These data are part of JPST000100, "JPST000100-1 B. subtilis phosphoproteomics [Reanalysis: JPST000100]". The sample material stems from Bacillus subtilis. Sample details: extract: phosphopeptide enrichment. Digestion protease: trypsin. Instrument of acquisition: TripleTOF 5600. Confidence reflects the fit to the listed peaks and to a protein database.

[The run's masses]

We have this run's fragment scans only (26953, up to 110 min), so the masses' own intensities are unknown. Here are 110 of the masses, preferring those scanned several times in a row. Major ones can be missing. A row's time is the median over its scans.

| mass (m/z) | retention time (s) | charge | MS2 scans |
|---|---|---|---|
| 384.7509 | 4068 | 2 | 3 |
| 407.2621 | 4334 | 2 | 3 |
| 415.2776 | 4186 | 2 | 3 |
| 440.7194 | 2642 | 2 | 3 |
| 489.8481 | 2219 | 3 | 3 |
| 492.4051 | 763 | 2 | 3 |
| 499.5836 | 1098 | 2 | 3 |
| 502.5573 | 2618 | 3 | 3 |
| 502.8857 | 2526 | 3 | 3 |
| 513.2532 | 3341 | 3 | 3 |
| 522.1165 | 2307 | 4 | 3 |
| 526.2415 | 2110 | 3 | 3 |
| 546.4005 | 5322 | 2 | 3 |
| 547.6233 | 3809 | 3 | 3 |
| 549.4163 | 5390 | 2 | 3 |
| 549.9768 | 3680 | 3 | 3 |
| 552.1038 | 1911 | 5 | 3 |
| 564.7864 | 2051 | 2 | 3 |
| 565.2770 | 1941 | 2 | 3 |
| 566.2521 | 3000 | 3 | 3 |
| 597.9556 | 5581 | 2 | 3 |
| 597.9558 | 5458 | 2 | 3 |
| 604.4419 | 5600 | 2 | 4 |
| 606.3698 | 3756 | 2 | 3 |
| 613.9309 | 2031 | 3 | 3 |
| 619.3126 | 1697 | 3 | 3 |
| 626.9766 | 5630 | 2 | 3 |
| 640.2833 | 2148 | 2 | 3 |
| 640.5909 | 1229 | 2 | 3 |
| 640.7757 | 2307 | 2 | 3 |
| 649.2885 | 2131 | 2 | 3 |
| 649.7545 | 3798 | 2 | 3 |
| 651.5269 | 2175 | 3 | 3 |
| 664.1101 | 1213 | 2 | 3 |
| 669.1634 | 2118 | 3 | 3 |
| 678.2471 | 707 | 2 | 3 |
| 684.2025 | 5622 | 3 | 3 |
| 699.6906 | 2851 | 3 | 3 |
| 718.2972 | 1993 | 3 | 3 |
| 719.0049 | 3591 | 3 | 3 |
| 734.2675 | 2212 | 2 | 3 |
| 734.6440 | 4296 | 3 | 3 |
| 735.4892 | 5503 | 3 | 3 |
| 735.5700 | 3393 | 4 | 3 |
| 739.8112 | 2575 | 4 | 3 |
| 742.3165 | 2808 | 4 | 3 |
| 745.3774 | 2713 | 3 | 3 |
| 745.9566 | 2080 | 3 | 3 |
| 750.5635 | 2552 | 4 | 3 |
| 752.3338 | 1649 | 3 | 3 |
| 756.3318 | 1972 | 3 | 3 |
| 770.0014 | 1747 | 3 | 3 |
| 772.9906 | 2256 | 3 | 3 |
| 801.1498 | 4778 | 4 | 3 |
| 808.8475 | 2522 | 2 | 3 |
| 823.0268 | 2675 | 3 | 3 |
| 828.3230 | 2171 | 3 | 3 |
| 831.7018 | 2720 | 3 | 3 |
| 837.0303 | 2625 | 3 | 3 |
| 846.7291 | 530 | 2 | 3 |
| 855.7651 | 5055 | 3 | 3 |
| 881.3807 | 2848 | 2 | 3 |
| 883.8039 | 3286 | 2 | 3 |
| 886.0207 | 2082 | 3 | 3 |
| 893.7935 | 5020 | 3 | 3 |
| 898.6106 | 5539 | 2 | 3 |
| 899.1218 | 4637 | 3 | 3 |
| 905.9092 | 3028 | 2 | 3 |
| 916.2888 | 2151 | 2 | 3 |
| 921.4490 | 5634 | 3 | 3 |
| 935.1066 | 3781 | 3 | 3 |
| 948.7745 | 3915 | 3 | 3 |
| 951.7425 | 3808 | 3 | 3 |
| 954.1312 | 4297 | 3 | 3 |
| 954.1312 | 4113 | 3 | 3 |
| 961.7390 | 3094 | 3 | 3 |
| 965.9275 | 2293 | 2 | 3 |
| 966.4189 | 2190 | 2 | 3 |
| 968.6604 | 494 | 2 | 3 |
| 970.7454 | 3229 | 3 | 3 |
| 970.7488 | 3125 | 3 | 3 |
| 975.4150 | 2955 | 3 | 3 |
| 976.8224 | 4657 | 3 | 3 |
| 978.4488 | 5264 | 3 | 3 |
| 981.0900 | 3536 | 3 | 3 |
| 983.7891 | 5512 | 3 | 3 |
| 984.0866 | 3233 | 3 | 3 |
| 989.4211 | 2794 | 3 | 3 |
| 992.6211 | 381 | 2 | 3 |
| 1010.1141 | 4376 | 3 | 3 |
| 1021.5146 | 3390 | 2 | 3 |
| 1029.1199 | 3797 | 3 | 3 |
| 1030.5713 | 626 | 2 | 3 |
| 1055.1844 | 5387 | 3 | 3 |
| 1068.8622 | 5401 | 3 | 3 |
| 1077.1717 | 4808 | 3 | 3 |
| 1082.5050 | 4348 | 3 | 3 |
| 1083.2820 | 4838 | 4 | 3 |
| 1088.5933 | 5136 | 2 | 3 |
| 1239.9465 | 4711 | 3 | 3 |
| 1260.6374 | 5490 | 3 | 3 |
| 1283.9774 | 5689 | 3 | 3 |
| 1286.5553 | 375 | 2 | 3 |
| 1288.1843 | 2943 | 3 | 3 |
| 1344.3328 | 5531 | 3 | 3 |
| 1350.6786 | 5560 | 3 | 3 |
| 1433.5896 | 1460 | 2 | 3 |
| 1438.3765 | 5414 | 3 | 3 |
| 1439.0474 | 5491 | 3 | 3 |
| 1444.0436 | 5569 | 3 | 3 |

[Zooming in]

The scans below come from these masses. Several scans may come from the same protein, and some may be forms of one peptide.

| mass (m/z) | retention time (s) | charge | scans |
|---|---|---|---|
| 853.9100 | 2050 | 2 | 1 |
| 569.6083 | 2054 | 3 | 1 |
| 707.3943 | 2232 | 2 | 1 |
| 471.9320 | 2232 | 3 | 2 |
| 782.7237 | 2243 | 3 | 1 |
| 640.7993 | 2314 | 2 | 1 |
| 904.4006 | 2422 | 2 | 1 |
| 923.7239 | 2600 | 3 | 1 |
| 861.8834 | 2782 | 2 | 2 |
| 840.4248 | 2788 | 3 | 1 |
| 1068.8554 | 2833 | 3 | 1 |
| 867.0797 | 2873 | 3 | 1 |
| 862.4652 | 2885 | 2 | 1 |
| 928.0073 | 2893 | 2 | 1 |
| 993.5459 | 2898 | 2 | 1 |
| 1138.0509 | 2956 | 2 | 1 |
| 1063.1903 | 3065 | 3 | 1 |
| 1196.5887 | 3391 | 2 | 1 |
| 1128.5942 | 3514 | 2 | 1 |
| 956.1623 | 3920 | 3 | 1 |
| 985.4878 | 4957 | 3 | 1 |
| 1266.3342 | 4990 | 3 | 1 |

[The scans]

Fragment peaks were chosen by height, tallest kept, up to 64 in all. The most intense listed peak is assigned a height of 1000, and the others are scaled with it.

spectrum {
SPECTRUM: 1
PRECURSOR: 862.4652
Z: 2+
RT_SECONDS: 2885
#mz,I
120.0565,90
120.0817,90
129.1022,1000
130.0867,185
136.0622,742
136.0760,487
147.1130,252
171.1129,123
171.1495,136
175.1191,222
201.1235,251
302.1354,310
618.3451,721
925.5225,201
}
Marked peaks: 129.1022: y1-H2O | 618.3451: y6 | 302.1354: b3 | 147.1130: y1 | 925.5225: y9 | 130.0867: y1-NH3
Assignment: VSDIAEALAVHPSSVTK [0.90]

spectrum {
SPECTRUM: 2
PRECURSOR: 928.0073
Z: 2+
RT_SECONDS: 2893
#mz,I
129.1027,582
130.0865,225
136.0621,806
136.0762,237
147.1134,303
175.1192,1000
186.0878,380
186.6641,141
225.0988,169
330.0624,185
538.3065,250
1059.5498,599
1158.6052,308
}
Marked peaks: 175.1192: y1 | 1059.5498: y11 | 186.0878: b2 | 1158.6052: y12
Assignment: ANIERLVGGAGEETIVAR [0.60]

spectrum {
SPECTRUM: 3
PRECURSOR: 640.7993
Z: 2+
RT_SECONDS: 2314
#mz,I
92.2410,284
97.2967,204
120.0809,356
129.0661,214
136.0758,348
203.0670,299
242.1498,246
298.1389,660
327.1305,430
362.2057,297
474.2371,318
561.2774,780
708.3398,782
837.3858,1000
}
Marked peaks: 837.3858: y7 | 708.3398: y6 | 561.2774: y5 | 298.1389: b3-H2O | 120.0809: immonium F | 474.2371: y4 | 203.0670: b2 | 242.1498: LQ internal
Assignment: DSLQEFSNANR [0.99]

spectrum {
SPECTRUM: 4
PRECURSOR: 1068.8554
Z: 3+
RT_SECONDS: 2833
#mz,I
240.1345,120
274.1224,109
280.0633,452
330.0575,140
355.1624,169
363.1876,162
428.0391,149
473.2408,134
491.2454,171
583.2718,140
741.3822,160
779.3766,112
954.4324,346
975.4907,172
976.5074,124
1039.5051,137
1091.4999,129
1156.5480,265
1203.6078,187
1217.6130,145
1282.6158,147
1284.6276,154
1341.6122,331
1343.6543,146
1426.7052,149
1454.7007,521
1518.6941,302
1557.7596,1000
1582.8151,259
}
Marked peaks: 1557.7596: y14 | 1454.7007: b13-CH4SO | 1518.6941: b13 | 1156.5480: b10-CH4SO | 1203.6078: y10 | 975.4907: y8 | 491.2454: y4 | 355.1624: PAAD internal | 363.1876: y3 | 741.3822: y6 | 583.2718: PAADLD internal | 473.2408: y4-H2O | 1091.4999: b9 | 240.1345: PAA internal | 779.3766: y14++ | 274.1224: b2
Assignment: IC[Carbamidomethyl]SM[Oxidation]LRQGEEQGLKPAADLDFSHIQSEK picked at isotope +1 [0.90]

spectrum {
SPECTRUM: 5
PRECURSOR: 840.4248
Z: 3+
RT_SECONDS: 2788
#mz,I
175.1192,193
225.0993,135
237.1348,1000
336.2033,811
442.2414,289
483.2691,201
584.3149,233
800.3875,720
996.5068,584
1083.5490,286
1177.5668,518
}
Marked peaks: 237.1348: b2 | 336.2033: b3 | 800.3875: y8 | 996.5068: y10 | 1177.5668: b11-H2O | 442.2414: y4 | 1083.5490: y11 | 584.3149: y6 | 483.2691: b4
Assignment: VHVFPVQEDGSLQSPVSEAAHTGK [0.90]

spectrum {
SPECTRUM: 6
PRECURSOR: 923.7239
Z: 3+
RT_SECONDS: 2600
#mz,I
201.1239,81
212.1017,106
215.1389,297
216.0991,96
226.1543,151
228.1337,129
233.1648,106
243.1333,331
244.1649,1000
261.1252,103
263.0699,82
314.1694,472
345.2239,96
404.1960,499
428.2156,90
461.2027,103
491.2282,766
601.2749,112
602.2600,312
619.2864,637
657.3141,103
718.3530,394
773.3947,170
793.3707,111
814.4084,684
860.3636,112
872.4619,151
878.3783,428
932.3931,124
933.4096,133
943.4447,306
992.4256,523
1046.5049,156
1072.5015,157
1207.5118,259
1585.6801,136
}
Marked peaks: 244.1649: y2 | 491.2282: y4 | 619.2864: y5 | 992.4256: y8 | 404.1960: y3 | 314.1694: b3 | 878.3783: y7 | 718.3530: y6 | 243.1333: b2 | 602.2600: y5-NH3 | 215.1389: a2 | 1207.5118: y10 | 226.1543: y2-H2O | 1585.6801: b16-CH4SO | 228.1337: VQ internal | 932.3931: b9 | 601.2749: y5-H2O | 860.3636: y7-H2O | 261.1252: LM[Oxidation] internal | 461.2027: EALM[Oxidation] internal | 216.0991: SQ internal | 263.0699: M[Oxidation]D internal
Assignment: LEALM[Oxidation]DEGGLADC[Carbamidomethyl]GNSQNC[Carbamidomethyl]VQSC[Carbamidomethyl]PK [0.90]

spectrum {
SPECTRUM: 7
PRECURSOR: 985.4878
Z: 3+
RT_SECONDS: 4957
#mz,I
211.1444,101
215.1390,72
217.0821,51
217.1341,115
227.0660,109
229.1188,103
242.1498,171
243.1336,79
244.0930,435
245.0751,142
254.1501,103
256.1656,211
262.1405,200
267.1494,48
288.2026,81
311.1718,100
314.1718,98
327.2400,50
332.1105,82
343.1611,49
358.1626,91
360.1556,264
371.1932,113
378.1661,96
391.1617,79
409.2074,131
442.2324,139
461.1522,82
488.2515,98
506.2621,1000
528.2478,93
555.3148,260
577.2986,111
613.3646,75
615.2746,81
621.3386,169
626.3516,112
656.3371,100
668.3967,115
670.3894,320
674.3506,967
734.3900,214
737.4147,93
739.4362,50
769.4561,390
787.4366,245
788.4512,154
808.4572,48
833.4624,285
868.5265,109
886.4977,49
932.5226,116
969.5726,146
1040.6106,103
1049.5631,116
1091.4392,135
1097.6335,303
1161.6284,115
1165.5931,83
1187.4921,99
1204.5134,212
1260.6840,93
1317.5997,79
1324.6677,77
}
Marked peaks: 769.4561: y7-CH4SO | 670.3894: y6-CH4SO | 1097.6335: y11-CH4SO | 833.4624: y7 | 734.3900: y6 | 1204.5134: b10 | 242.1498: b2 | 969.5726: y9-CH4SO | 1091.4392: b9 | 932.5226: y8 | 1161.6284: y11 | 868.5265: y8-CH4SO | 1040.6106: y10-CH4SO | 1187.4921: b10-NH3 | 288.2026: y2 | 615.2746: b5-NH3 | 1317.5997: b11 | 613.3646: y5-CH4SO
Assignment: LQDQFNDDDLILAEYGATVVGM[Oxidation]EILR [0.90]

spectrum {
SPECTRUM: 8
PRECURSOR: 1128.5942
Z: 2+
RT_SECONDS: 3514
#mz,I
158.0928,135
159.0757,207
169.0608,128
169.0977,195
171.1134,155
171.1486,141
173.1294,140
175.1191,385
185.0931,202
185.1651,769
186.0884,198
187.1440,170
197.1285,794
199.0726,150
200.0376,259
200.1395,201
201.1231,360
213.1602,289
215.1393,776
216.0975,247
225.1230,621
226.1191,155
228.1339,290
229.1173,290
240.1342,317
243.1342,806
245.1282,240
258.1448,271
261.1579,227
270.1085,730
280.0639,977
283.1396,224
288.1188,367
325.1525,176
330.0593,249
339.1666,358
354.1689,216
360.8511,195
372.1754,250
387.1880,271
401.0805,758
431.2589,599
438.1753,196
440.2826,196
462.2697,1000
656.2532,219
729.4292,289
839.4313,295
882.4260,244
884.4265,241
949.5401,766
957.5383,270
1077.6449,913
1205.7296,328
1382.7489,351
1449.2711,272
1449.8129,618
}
Marked peaks: 243.1342: b2 | 215.1393: a2 | 225.1230: b2-H2O | 431.2589: y4 | 1382.7489: y13 | 729.4292: y7 | 957.5383: y9 | 372.1754: b3 | 261.1579: y2 | 354.1689: b3-H2O
Assignment: ELEITNSSPTNIEVNALGINK [0.90]

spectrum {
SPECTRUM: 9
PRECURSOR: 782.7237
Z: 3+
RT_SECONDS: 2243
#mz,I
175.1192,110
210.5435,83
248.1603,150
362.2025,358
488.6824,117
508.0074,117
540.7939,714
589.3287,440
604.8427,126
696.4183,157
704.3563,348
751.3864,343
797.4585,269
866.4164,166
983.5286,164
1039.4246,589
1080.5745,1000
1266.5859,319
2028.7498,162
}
Marked peaks: 1080.5745: y10 | 540.7939: y10++ | 1039.4246: b8 | 1266.5859: b10 | 797.4585: y7 | 983.5286: y9 | 696.4183: y6 | 604.8427: y11++ | 175.1192: y1
Assignment: VWDDHDRDVKPGETGHLLTR [0.90]

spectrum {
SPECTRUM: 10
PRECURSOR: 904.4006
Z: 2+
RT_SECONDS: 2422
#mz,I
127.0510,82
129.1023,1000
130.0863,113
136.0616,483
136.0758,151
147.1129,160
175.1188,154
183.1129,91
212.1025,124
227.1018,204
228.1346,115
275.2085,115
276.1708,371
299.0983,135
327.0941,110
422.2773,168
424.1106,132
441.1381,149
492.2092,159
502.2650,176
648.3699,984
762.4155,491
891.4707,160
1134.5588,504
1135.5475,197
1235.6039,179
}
Marked peaks: 129.1023: y1-H2O | 648.3699: y5 | 1134.5588: y9 | 762.4155: y6 | 276.1708: FK internal | 227.1018: PE internal | 1235.6039: y10 | 502.2650: PEFK internal | 422.2773: y3 | 147.1129: y1 | 441.1381: b5-NH3 | 212.1025: NP internal | 275.2085: y2 | 130.0863: y1-NH3 | 327.0941: b4-NH3
Assignment: DGGNNDTGWENPEFKK [0.99]

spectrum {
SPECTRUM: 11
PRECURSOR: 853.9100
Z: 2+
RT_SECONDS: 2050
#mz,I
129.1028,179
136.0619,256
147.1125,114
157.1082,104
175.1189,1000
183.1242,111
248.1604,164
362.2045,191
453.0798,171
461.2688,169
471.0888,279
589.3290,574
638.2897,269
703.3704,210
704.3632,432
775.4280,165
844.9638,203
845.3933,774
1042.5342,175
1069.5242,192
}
Marked peaks: 175.1189: y1 | 845.3933: parent-NH3++ | 638.2897: y5 | 1069.5242: b9 | 157.1082: y1-H2O
Assignment: RAVEELQNEYGQDR [0.60]

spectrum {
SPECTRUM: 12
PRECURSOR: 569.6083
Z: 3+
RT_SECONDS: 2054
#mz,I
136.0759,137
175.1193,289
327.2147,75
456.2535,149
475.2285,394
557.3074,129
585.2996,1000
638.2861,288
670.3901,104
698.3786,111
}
Marked peaks: 585.2996: b5 | 475.2285: y4 | 175.1193: y1 | 638.2861: y5 | 456.2535: b4 | 136.0759: immonium Y | 557.3074: a5 | 698.3786: b6 | 670.3901: a6 | 327.2147: b3
Assignment: RAVEELQNEYGQDR [0.99]

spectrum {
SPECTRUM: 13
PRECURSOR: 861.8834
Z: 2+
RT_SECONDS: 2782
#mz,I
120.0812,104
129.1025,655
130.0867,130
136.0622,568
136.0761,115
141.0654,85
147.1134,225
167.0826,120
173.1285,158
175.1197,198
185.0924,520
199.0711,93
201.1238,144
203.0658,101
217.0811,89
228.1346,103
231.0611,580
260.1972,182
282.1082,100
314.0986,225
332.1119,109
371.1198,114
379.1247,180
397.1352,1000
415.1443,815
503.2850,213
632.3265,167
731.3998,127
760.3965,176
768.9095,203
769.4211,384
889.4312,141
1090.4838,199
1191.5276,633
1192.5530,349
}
Marked peaks: 415.1443: b4-H2O | 129.1025: y1-H2O | 1191.5276: y10 | 231.0611: b2 | 147.1134: y1 | 314.0986: b3-H2O | 503.2850: y4 | 1090.4838: y9 | 260.1972: y2 | 632.3265: y5 | 130.0867: y1-NH3 | 731.3998: y6 | 332.1119: b3 | 203.0658: a2
Assignment: DDTTVTDEDVQ[Deamidated]NELK [0.90]; or DDTTVTDEDVQN[Deamidated]ELK [0.10]

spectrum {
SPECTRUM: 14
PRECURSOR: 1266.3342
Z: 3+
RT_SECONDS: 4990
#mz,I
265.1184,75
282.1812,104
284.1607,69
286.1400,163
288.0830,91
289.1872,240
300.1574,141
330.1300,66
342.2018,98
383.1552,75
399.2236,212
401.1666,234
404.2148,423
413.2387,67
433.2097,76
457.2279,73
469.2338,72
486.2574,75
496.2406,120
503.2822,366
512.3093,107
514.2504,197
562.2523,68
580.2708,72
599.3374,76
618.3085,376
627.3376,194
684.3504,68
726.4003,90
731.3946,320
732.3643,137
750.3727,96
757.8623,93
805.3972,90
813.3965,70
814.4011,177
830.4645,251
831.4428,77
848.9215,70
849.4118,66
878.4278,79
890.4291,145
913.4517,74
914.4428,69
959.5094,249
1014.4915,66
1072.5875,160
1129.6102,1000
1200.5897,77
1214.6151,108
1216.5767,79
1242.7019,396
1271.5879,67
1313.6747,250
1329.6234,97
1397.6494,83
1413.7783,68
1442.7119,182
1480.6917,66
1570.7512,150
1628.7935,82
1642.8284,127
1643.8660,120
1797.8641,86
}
Marked peaks: 1129.6102: y11 | 404.2148: y4 | 1242.7019: y12 | 618.3085: y6 | 503.2822: y5 | 731.3946: y7 | 830.4645: y8 | 1313.6747: b12 | 959.5094: y9 | 289.1872: y3 | 401.1666: LDDG internal | 399.2236: EGLV internal | 1442.7119: b13 | 814.4011: b15++ | 286.1400: DGL internal | 1072.5875: y10 | 300.1574: EGL internal | 732.3643: b7-H2O | 1214.6151: b11 | 282.1812: b3-H2O | 342.2018: LLD internal | 750.3727: b7 | 288.0830: DDG internal | 805.3972: b15-H2O++ | 1797.8641: b17-H2O | 486.2574: y5-NH3 | 265.1184: TY internal | 457.2279: LLDD internal | 848.9215: b16-H2O++ | 413.2387: IGLE internal | 330.1300: DVD internal | 849.4118: b16-NH3++
Assignment: ISVTYEGLVHDVEQGSTILLDDGLIGLEVLDVDAAK [0.90]

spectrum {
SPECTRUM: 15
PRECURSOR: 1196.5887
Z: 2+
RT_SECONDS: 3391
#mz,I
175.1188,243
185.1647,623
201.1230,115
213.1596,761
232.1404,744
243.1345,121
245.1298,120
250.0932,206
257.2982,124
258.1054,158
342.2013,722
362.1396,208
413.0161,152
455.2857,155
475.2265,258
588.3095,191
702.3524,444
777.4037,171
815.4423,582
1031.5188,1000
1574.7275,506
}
Marked peaks: 1031.5188: y9 | 213.1596: b2 | 232.1404: y2 | 342.2013: b3 | 185.1647: a2 | 815.4423: y7 | 702.3524: y6 | 475.2265: y4 | 175.1188: y1 | 588.3095: y5 | 455.2857: b4 | 243.1345: EI internal | 201.1230: IS internal
Assignment: LVEIYNSGDEQISELNIQDGR [0.99]

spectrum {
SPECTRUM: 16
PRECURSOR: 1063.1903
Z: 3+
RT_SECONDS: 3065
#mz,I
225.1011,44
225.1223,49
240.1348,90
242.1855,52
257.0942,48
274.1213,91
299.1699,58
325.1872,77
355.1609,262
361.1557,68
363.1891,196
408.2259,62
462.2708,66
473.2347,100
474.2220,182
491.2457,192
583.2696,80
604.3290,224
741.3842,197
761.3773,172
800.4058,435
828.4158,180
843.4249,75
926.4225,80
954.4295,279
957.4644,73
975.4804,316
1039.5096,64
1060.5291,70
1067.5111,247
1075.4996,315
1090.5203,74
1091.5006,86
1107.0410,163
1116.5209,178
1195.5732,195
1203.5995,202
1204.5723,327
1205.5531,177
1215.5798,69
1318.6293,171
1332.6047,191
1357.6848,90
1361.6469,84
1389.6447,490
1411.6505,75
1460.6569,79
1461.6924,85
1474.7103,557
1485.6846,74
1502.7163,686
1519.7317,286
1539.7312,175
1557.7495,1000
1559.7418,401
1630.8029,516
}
Marked peaks: 1557.7495: y14 | 1502.7163: b13 | 1474.7103: a13 | 1630.8029: b14 | 1389.6447: b12 | 975.4804: y8 | 1075.4996: b9 | 355.1609: PAAD internal | 604.3290: y5 | 1203.5995: y10 | 741.3842: y6 | 363.1891: y3 | 491.2457: y4 | 1332.6047: b11 | 474.2220: y4-NH3 | 828.4158: y7 | 1539.7312: y14-H2O | 761.3773: b6 | 1318.6293: y11 | 1107.0410: b20++ | 473.2347: y4-H2O | 274.1213: b2 | 240.1348: PAA internal | 583.2696: PAADLD internal | 843.4249: y15++ | 1485.6846: b13-NH3 | 1090.5203: y9 | 957.4644: y8-H2O | 1215.5798: b22-NH3++ | 361.1557: b3 | 299.1699: QGL internal | 242.1855: LK internal
Assignment: IC[Carbamidomethyl]SMLRQGEEQGLKPAADLDFSHIQSEK [0.99]

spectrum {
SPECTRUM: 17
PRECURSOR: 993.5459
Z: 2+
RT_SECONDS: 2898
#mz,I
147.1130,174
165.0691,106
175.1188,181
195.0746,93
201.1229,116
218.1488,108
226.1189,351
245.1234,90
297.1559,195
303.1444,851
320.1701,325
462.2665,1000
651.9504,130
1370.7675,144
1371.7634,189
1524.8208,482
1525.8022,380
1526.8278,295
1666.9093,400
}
Marked peaks: 462.2665: y4 | 303.1444: b2-NH3 | 1524.8208: b14 | 1666.9093: y16 | 226.1189: PQ internal | 320.1701: b2 | 297.1559: PQA internal | 1371.7634: y13 iso1 | 175.1188: y1 | 1370.7675: y13 | 201.1229: VT internal | 245.1234: y2-NH3
Assignment: YRPQAPIVAVTVNDSISR [0.60]

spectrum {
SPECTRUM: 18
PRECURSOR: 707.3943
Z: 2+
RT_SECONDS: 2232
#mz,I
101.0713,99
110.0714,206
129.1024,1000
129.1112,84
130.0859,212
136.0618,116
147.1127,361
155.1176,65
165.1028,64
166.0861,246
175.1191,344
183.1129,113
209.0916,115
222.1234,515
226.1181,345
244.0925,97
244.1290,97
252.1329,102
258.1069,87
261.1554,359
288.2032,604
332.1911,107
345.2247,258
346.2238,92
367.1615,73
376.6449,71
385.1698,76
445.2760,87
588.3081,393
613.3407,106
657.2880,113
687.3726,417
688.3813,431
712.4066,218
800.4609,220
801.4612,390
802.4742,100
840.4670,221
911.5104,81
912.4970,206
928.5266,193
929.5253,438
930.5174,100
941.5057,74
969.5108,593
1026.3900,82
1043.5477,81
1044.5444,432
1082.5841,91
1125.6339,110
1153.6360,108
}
Marked peaks: 129.1024: y1-H2O | 969.5108: b9 | 147.1127: y1 | 261.1554: y2 | 840.4670: b8 | 712.4066: b7 | 130.0859: y1-NH3 | 1125.6339: a11 | 1153.6360: b11 | 332.1911: y3 | 613.3407: b6 | 101.0713: immonium Q | 244.1290: y2-NH3 | 1082.5841: b10 | 445.2760: y4 | 129.1112: a1
Assignment: RAGINTVQELANK [0.99]

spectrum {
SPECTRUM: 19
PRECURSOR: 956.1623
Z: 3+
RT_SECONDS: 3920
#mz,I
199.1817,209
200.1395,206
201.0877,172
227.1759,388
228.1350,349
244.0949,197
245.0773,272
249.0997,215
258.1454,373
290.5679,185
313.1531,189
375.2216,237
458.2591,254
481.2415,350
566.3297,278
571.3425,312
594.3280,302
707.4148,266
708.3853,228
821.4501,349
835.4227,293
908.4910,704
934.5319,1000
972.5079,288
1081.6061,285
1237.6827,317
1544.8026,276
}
Marked peaks: 934.5319: b8 | 227.1759: b2 | 258.1454: y2-H2O | 481.2415: LTEH internal | 821.4501: b7 | 228.1350: LN internal | 1237.6827: b11 | 571.3425: y5-CH4SO | 594.3280: b5 | 835.4227: y7 | 1081.6061: b9 | 566.3297: a5 | 245.0773: DE internal | 707.4148: b6 | 458.2591: y4-CH4SO | 375.2216: y3 | 199.1817: a2 | 200.1395: LN-CO internal | 201.0877: EA internal
Assignment: ILTEHLNIFVGLTDEAQHAEIM[Oxidation]VEK [0.90]

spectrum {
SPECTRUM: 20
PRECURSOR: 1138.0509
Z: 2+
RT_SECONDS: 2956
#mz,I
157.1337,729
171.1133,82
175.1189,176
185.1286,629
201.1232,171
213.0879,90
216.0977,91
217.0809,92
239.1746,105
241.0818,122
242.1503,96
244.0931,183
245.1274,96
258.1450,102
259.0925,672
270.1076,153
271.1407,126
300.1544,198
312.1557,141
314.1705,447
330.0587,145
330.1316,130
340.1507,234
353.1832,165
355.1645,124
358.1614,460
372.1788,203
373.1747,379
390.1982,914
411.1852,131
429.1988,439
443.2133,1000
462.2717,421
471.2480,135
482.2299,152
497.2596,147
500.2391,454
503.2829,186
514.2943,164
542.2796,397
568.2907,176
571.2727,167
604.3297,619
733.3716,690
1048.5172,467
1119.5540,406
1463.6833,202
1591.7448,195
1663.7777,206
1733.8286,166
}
Marked peaks: 443.2133: b4 | 390.1982: y3 | 157.1337: a2 | 733.3716: y6 | 259.0925: EE internal | 185.1286: b2 | 604.3297: y5 | 1048.5172: y9 | 358.1614: EEV internal | 314.1705: b3 | 429.1988: EEVA internal | 1119.5540: y10 | 542.2796: b5 | 373.1747: y3-NH3 | 340.1507: EEV-H2O internal | 372.1788: IEE internal | 1463.6833: y13 | 300.1544: EVA internal | 1591.7448: y15 | 503.2829: y4 | 244.0931: NE internal | 1733.8286: y17 | 471.2480: IEEV internal | 271.1407: AAGA internal | 241.0818: EE-H2O internal | 258.1450: y2-H2O | 242.1503: VAA internal | 217.0809: SE internal | 216.0977: GAS internal | 171.1133: VA internal
Assignment: AIEEVAAGASEQASEVETINEK [0.99]

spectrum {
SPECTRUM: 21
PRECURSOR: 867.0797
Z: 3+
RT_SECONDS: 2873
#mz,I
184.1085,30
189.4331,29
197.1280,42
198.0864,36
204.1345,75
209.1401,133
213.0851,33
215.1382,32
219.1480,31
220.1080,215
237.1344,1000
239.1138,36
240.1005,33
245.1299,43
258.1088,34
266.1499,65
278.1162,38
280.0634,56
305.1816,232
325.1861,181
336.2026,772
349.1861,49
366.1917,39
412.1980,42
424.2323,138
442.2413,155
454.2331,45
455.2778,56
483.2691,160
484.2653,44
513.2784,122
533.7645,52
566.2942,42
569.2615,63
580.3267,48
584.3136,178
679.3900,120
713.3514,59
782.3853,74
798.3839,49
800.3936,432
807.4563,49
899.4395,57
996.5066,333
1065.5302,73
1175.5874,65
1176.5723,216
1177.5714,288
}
Against scan 5, this peptide measures about 79.96 Da heavier. The peaks in common include scan 5's b2, b3, b4, y4, y6, y8 and y10.
Marked peaks: 237.1344: b2 | 336.2026: b3 | 800.3936: y8 | 996.5066: y10 | 1177.5714: b11-H2O | 305.1816: y3 | 325.1861: PVQ internal | 584.3136: y6 | 483.2691: b4 | 442.2413: y4 | 424.2323: y4-H2O | 209.1401: a2 | 513.2784: y5 | 679.3900: b6 | 204.1345: y2 | 782.3853: y8-H2O | 1065.5302: y11-H3PO4 | 713.3514: y7 | 455.2778: a4 | 807.4563: b7 | 580.3267: b5 | 245.1299: FP internal | 566.2942: y6-H2O | 197.1280: PV internal | 239.1138: HT internal | 258.1088: QE internal
Assignment: VHVFPVQEDGSLQS[Phospho]PVSEAAHTGK [0.95]

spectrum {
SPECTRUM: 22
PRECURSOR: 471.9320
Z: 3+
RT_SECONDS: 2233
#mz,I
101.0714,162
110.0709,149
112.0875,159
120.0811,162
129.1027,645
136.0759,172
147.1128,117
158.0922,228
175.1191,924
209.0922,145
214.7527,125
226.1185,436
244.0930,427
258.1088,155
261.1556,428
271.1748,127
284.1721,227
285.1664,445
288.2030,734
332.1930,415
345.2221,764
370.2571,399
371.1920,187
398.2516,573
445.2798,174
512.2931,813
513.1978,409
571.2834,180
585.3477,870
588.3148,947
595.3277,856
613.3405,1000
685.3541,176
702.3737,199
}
Same neutral mass as scan 18, at another charge and at about the same time. Shared peaks include scan 18's b6, y1, y2, y3 and y4.
Marked peaks: 613.3405: b6 | 585.3477: a6 | 595.3277: b6-H2O | 512.2931: b5 | 129.1027: y1-H2O | 398.2516: b4 | 285.1664: b3 | 261.1556: y2 | 332.1930: y3 | 370.2571: a4 | 702.3737: y6 | 371.1920: QEL internal | 685.3541: y6-NH3 | 445.2798: y4 | 101.0714: immonium Q | 112.0875: immonium R-NH3 | 147.1128: y1
Assignment: RAGINTVQELANK [0.99]

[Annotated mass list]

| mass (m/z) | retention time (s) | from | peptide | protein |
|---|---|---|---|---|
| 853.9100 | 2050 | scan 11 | RAVEELQNEYGQDR (uncertain) | pepT, if the peptide is right |
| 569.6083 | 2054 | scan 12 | RAVEELQNEYGQDR | pepT |
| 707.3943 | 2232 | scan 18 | RAGINTVQELANK | rpoA |
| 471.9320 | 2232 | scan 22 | RAGINTVQELANK | rpoA |
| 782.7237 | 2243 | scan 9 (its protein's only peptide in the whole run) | VWDDHDRDVKPGETGHLLTR | dhbE (rests on one peptide) |
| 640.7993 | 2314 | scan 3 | DSLQEFSNANR | yqeY |
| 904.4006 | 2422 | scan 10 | DGGNNDTGWENPEFKK | oppA |
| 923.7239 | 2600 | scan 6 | LEALM[Oxidation]DEGGLADC[Carbamidomethyl]GNSQNC[Carbamidomethyl]VQSC[Carbamidomethyl]PK | sdhB |
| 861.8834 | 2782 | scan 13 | DDTTVTDEDVQ[Deamidated]NELK (site uncertain) | tig |
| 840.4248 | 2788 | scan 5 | VHVFPVQEDGSLQSPVSEAAHTGK | pgl |
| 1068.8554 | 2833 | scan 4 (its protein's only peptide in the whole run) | IC[Carbamidomethyl]SM[Oxidation]LRQGEEQGLKPAADLDFSHIQSEK picked at isotope +1 | argS (rests on one peptide) |
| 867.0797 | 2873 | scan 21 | VHVFPVQEDGSLQS[Phospho]PVSEAAHTGK | pgl |
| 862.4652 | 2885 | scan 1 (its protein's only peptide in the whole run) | VSDIAEALAVHPSSVTK | mntR (rests on one peptide) |
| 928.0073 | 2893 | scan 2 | ANIERLVGGAGEETIVAR (uncertain) | floA, if the peptide is right |
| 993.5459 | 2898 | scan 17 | YRPQAPIVAVTVNDSISR (uncertain) | pyk, if the peptide is right |
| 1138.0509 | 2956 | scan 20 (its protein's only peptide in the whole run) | AIEEVAAGASEQASEVETINEK | mcpC (rests on one peptide) |
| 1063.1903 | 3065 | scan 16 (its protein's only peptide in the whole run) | IC[Carbamidomethyl]SMLRQGEEQGLKPAADLDFSHIQSEK | argS (rests on one peptide) |
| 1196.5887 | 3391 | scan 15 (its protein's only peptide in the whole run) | LVEIYNSGDEQISELNIQDGR | ftsY (rests on one peptide) |
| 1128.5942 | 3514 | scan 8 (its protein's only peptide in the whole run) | ELEITNSSPTNIEVNALGINK | ycsE (rests on one peptide) |
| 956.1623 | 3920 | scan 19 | ILTEHLNIFVGLTDEAQHAEIM[Oxidation]VEK | rpoA |
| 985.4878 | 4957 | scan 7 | LQDQFNDDDLILAEYGATVVGM[Oxidation]EILR | codY |
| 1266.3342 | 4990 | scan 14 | ISVTYEGLVHDVEQGSTILLDDGLIGLEVLDVDAAK | pyk |

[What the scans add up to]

- Scans 18, 19 and 22: 2 peptides of DNA-directed RNA polymerase subunit alpha (rpoA, P20429). These scans cover residues 216-240 and 268-280 of its 314 residues.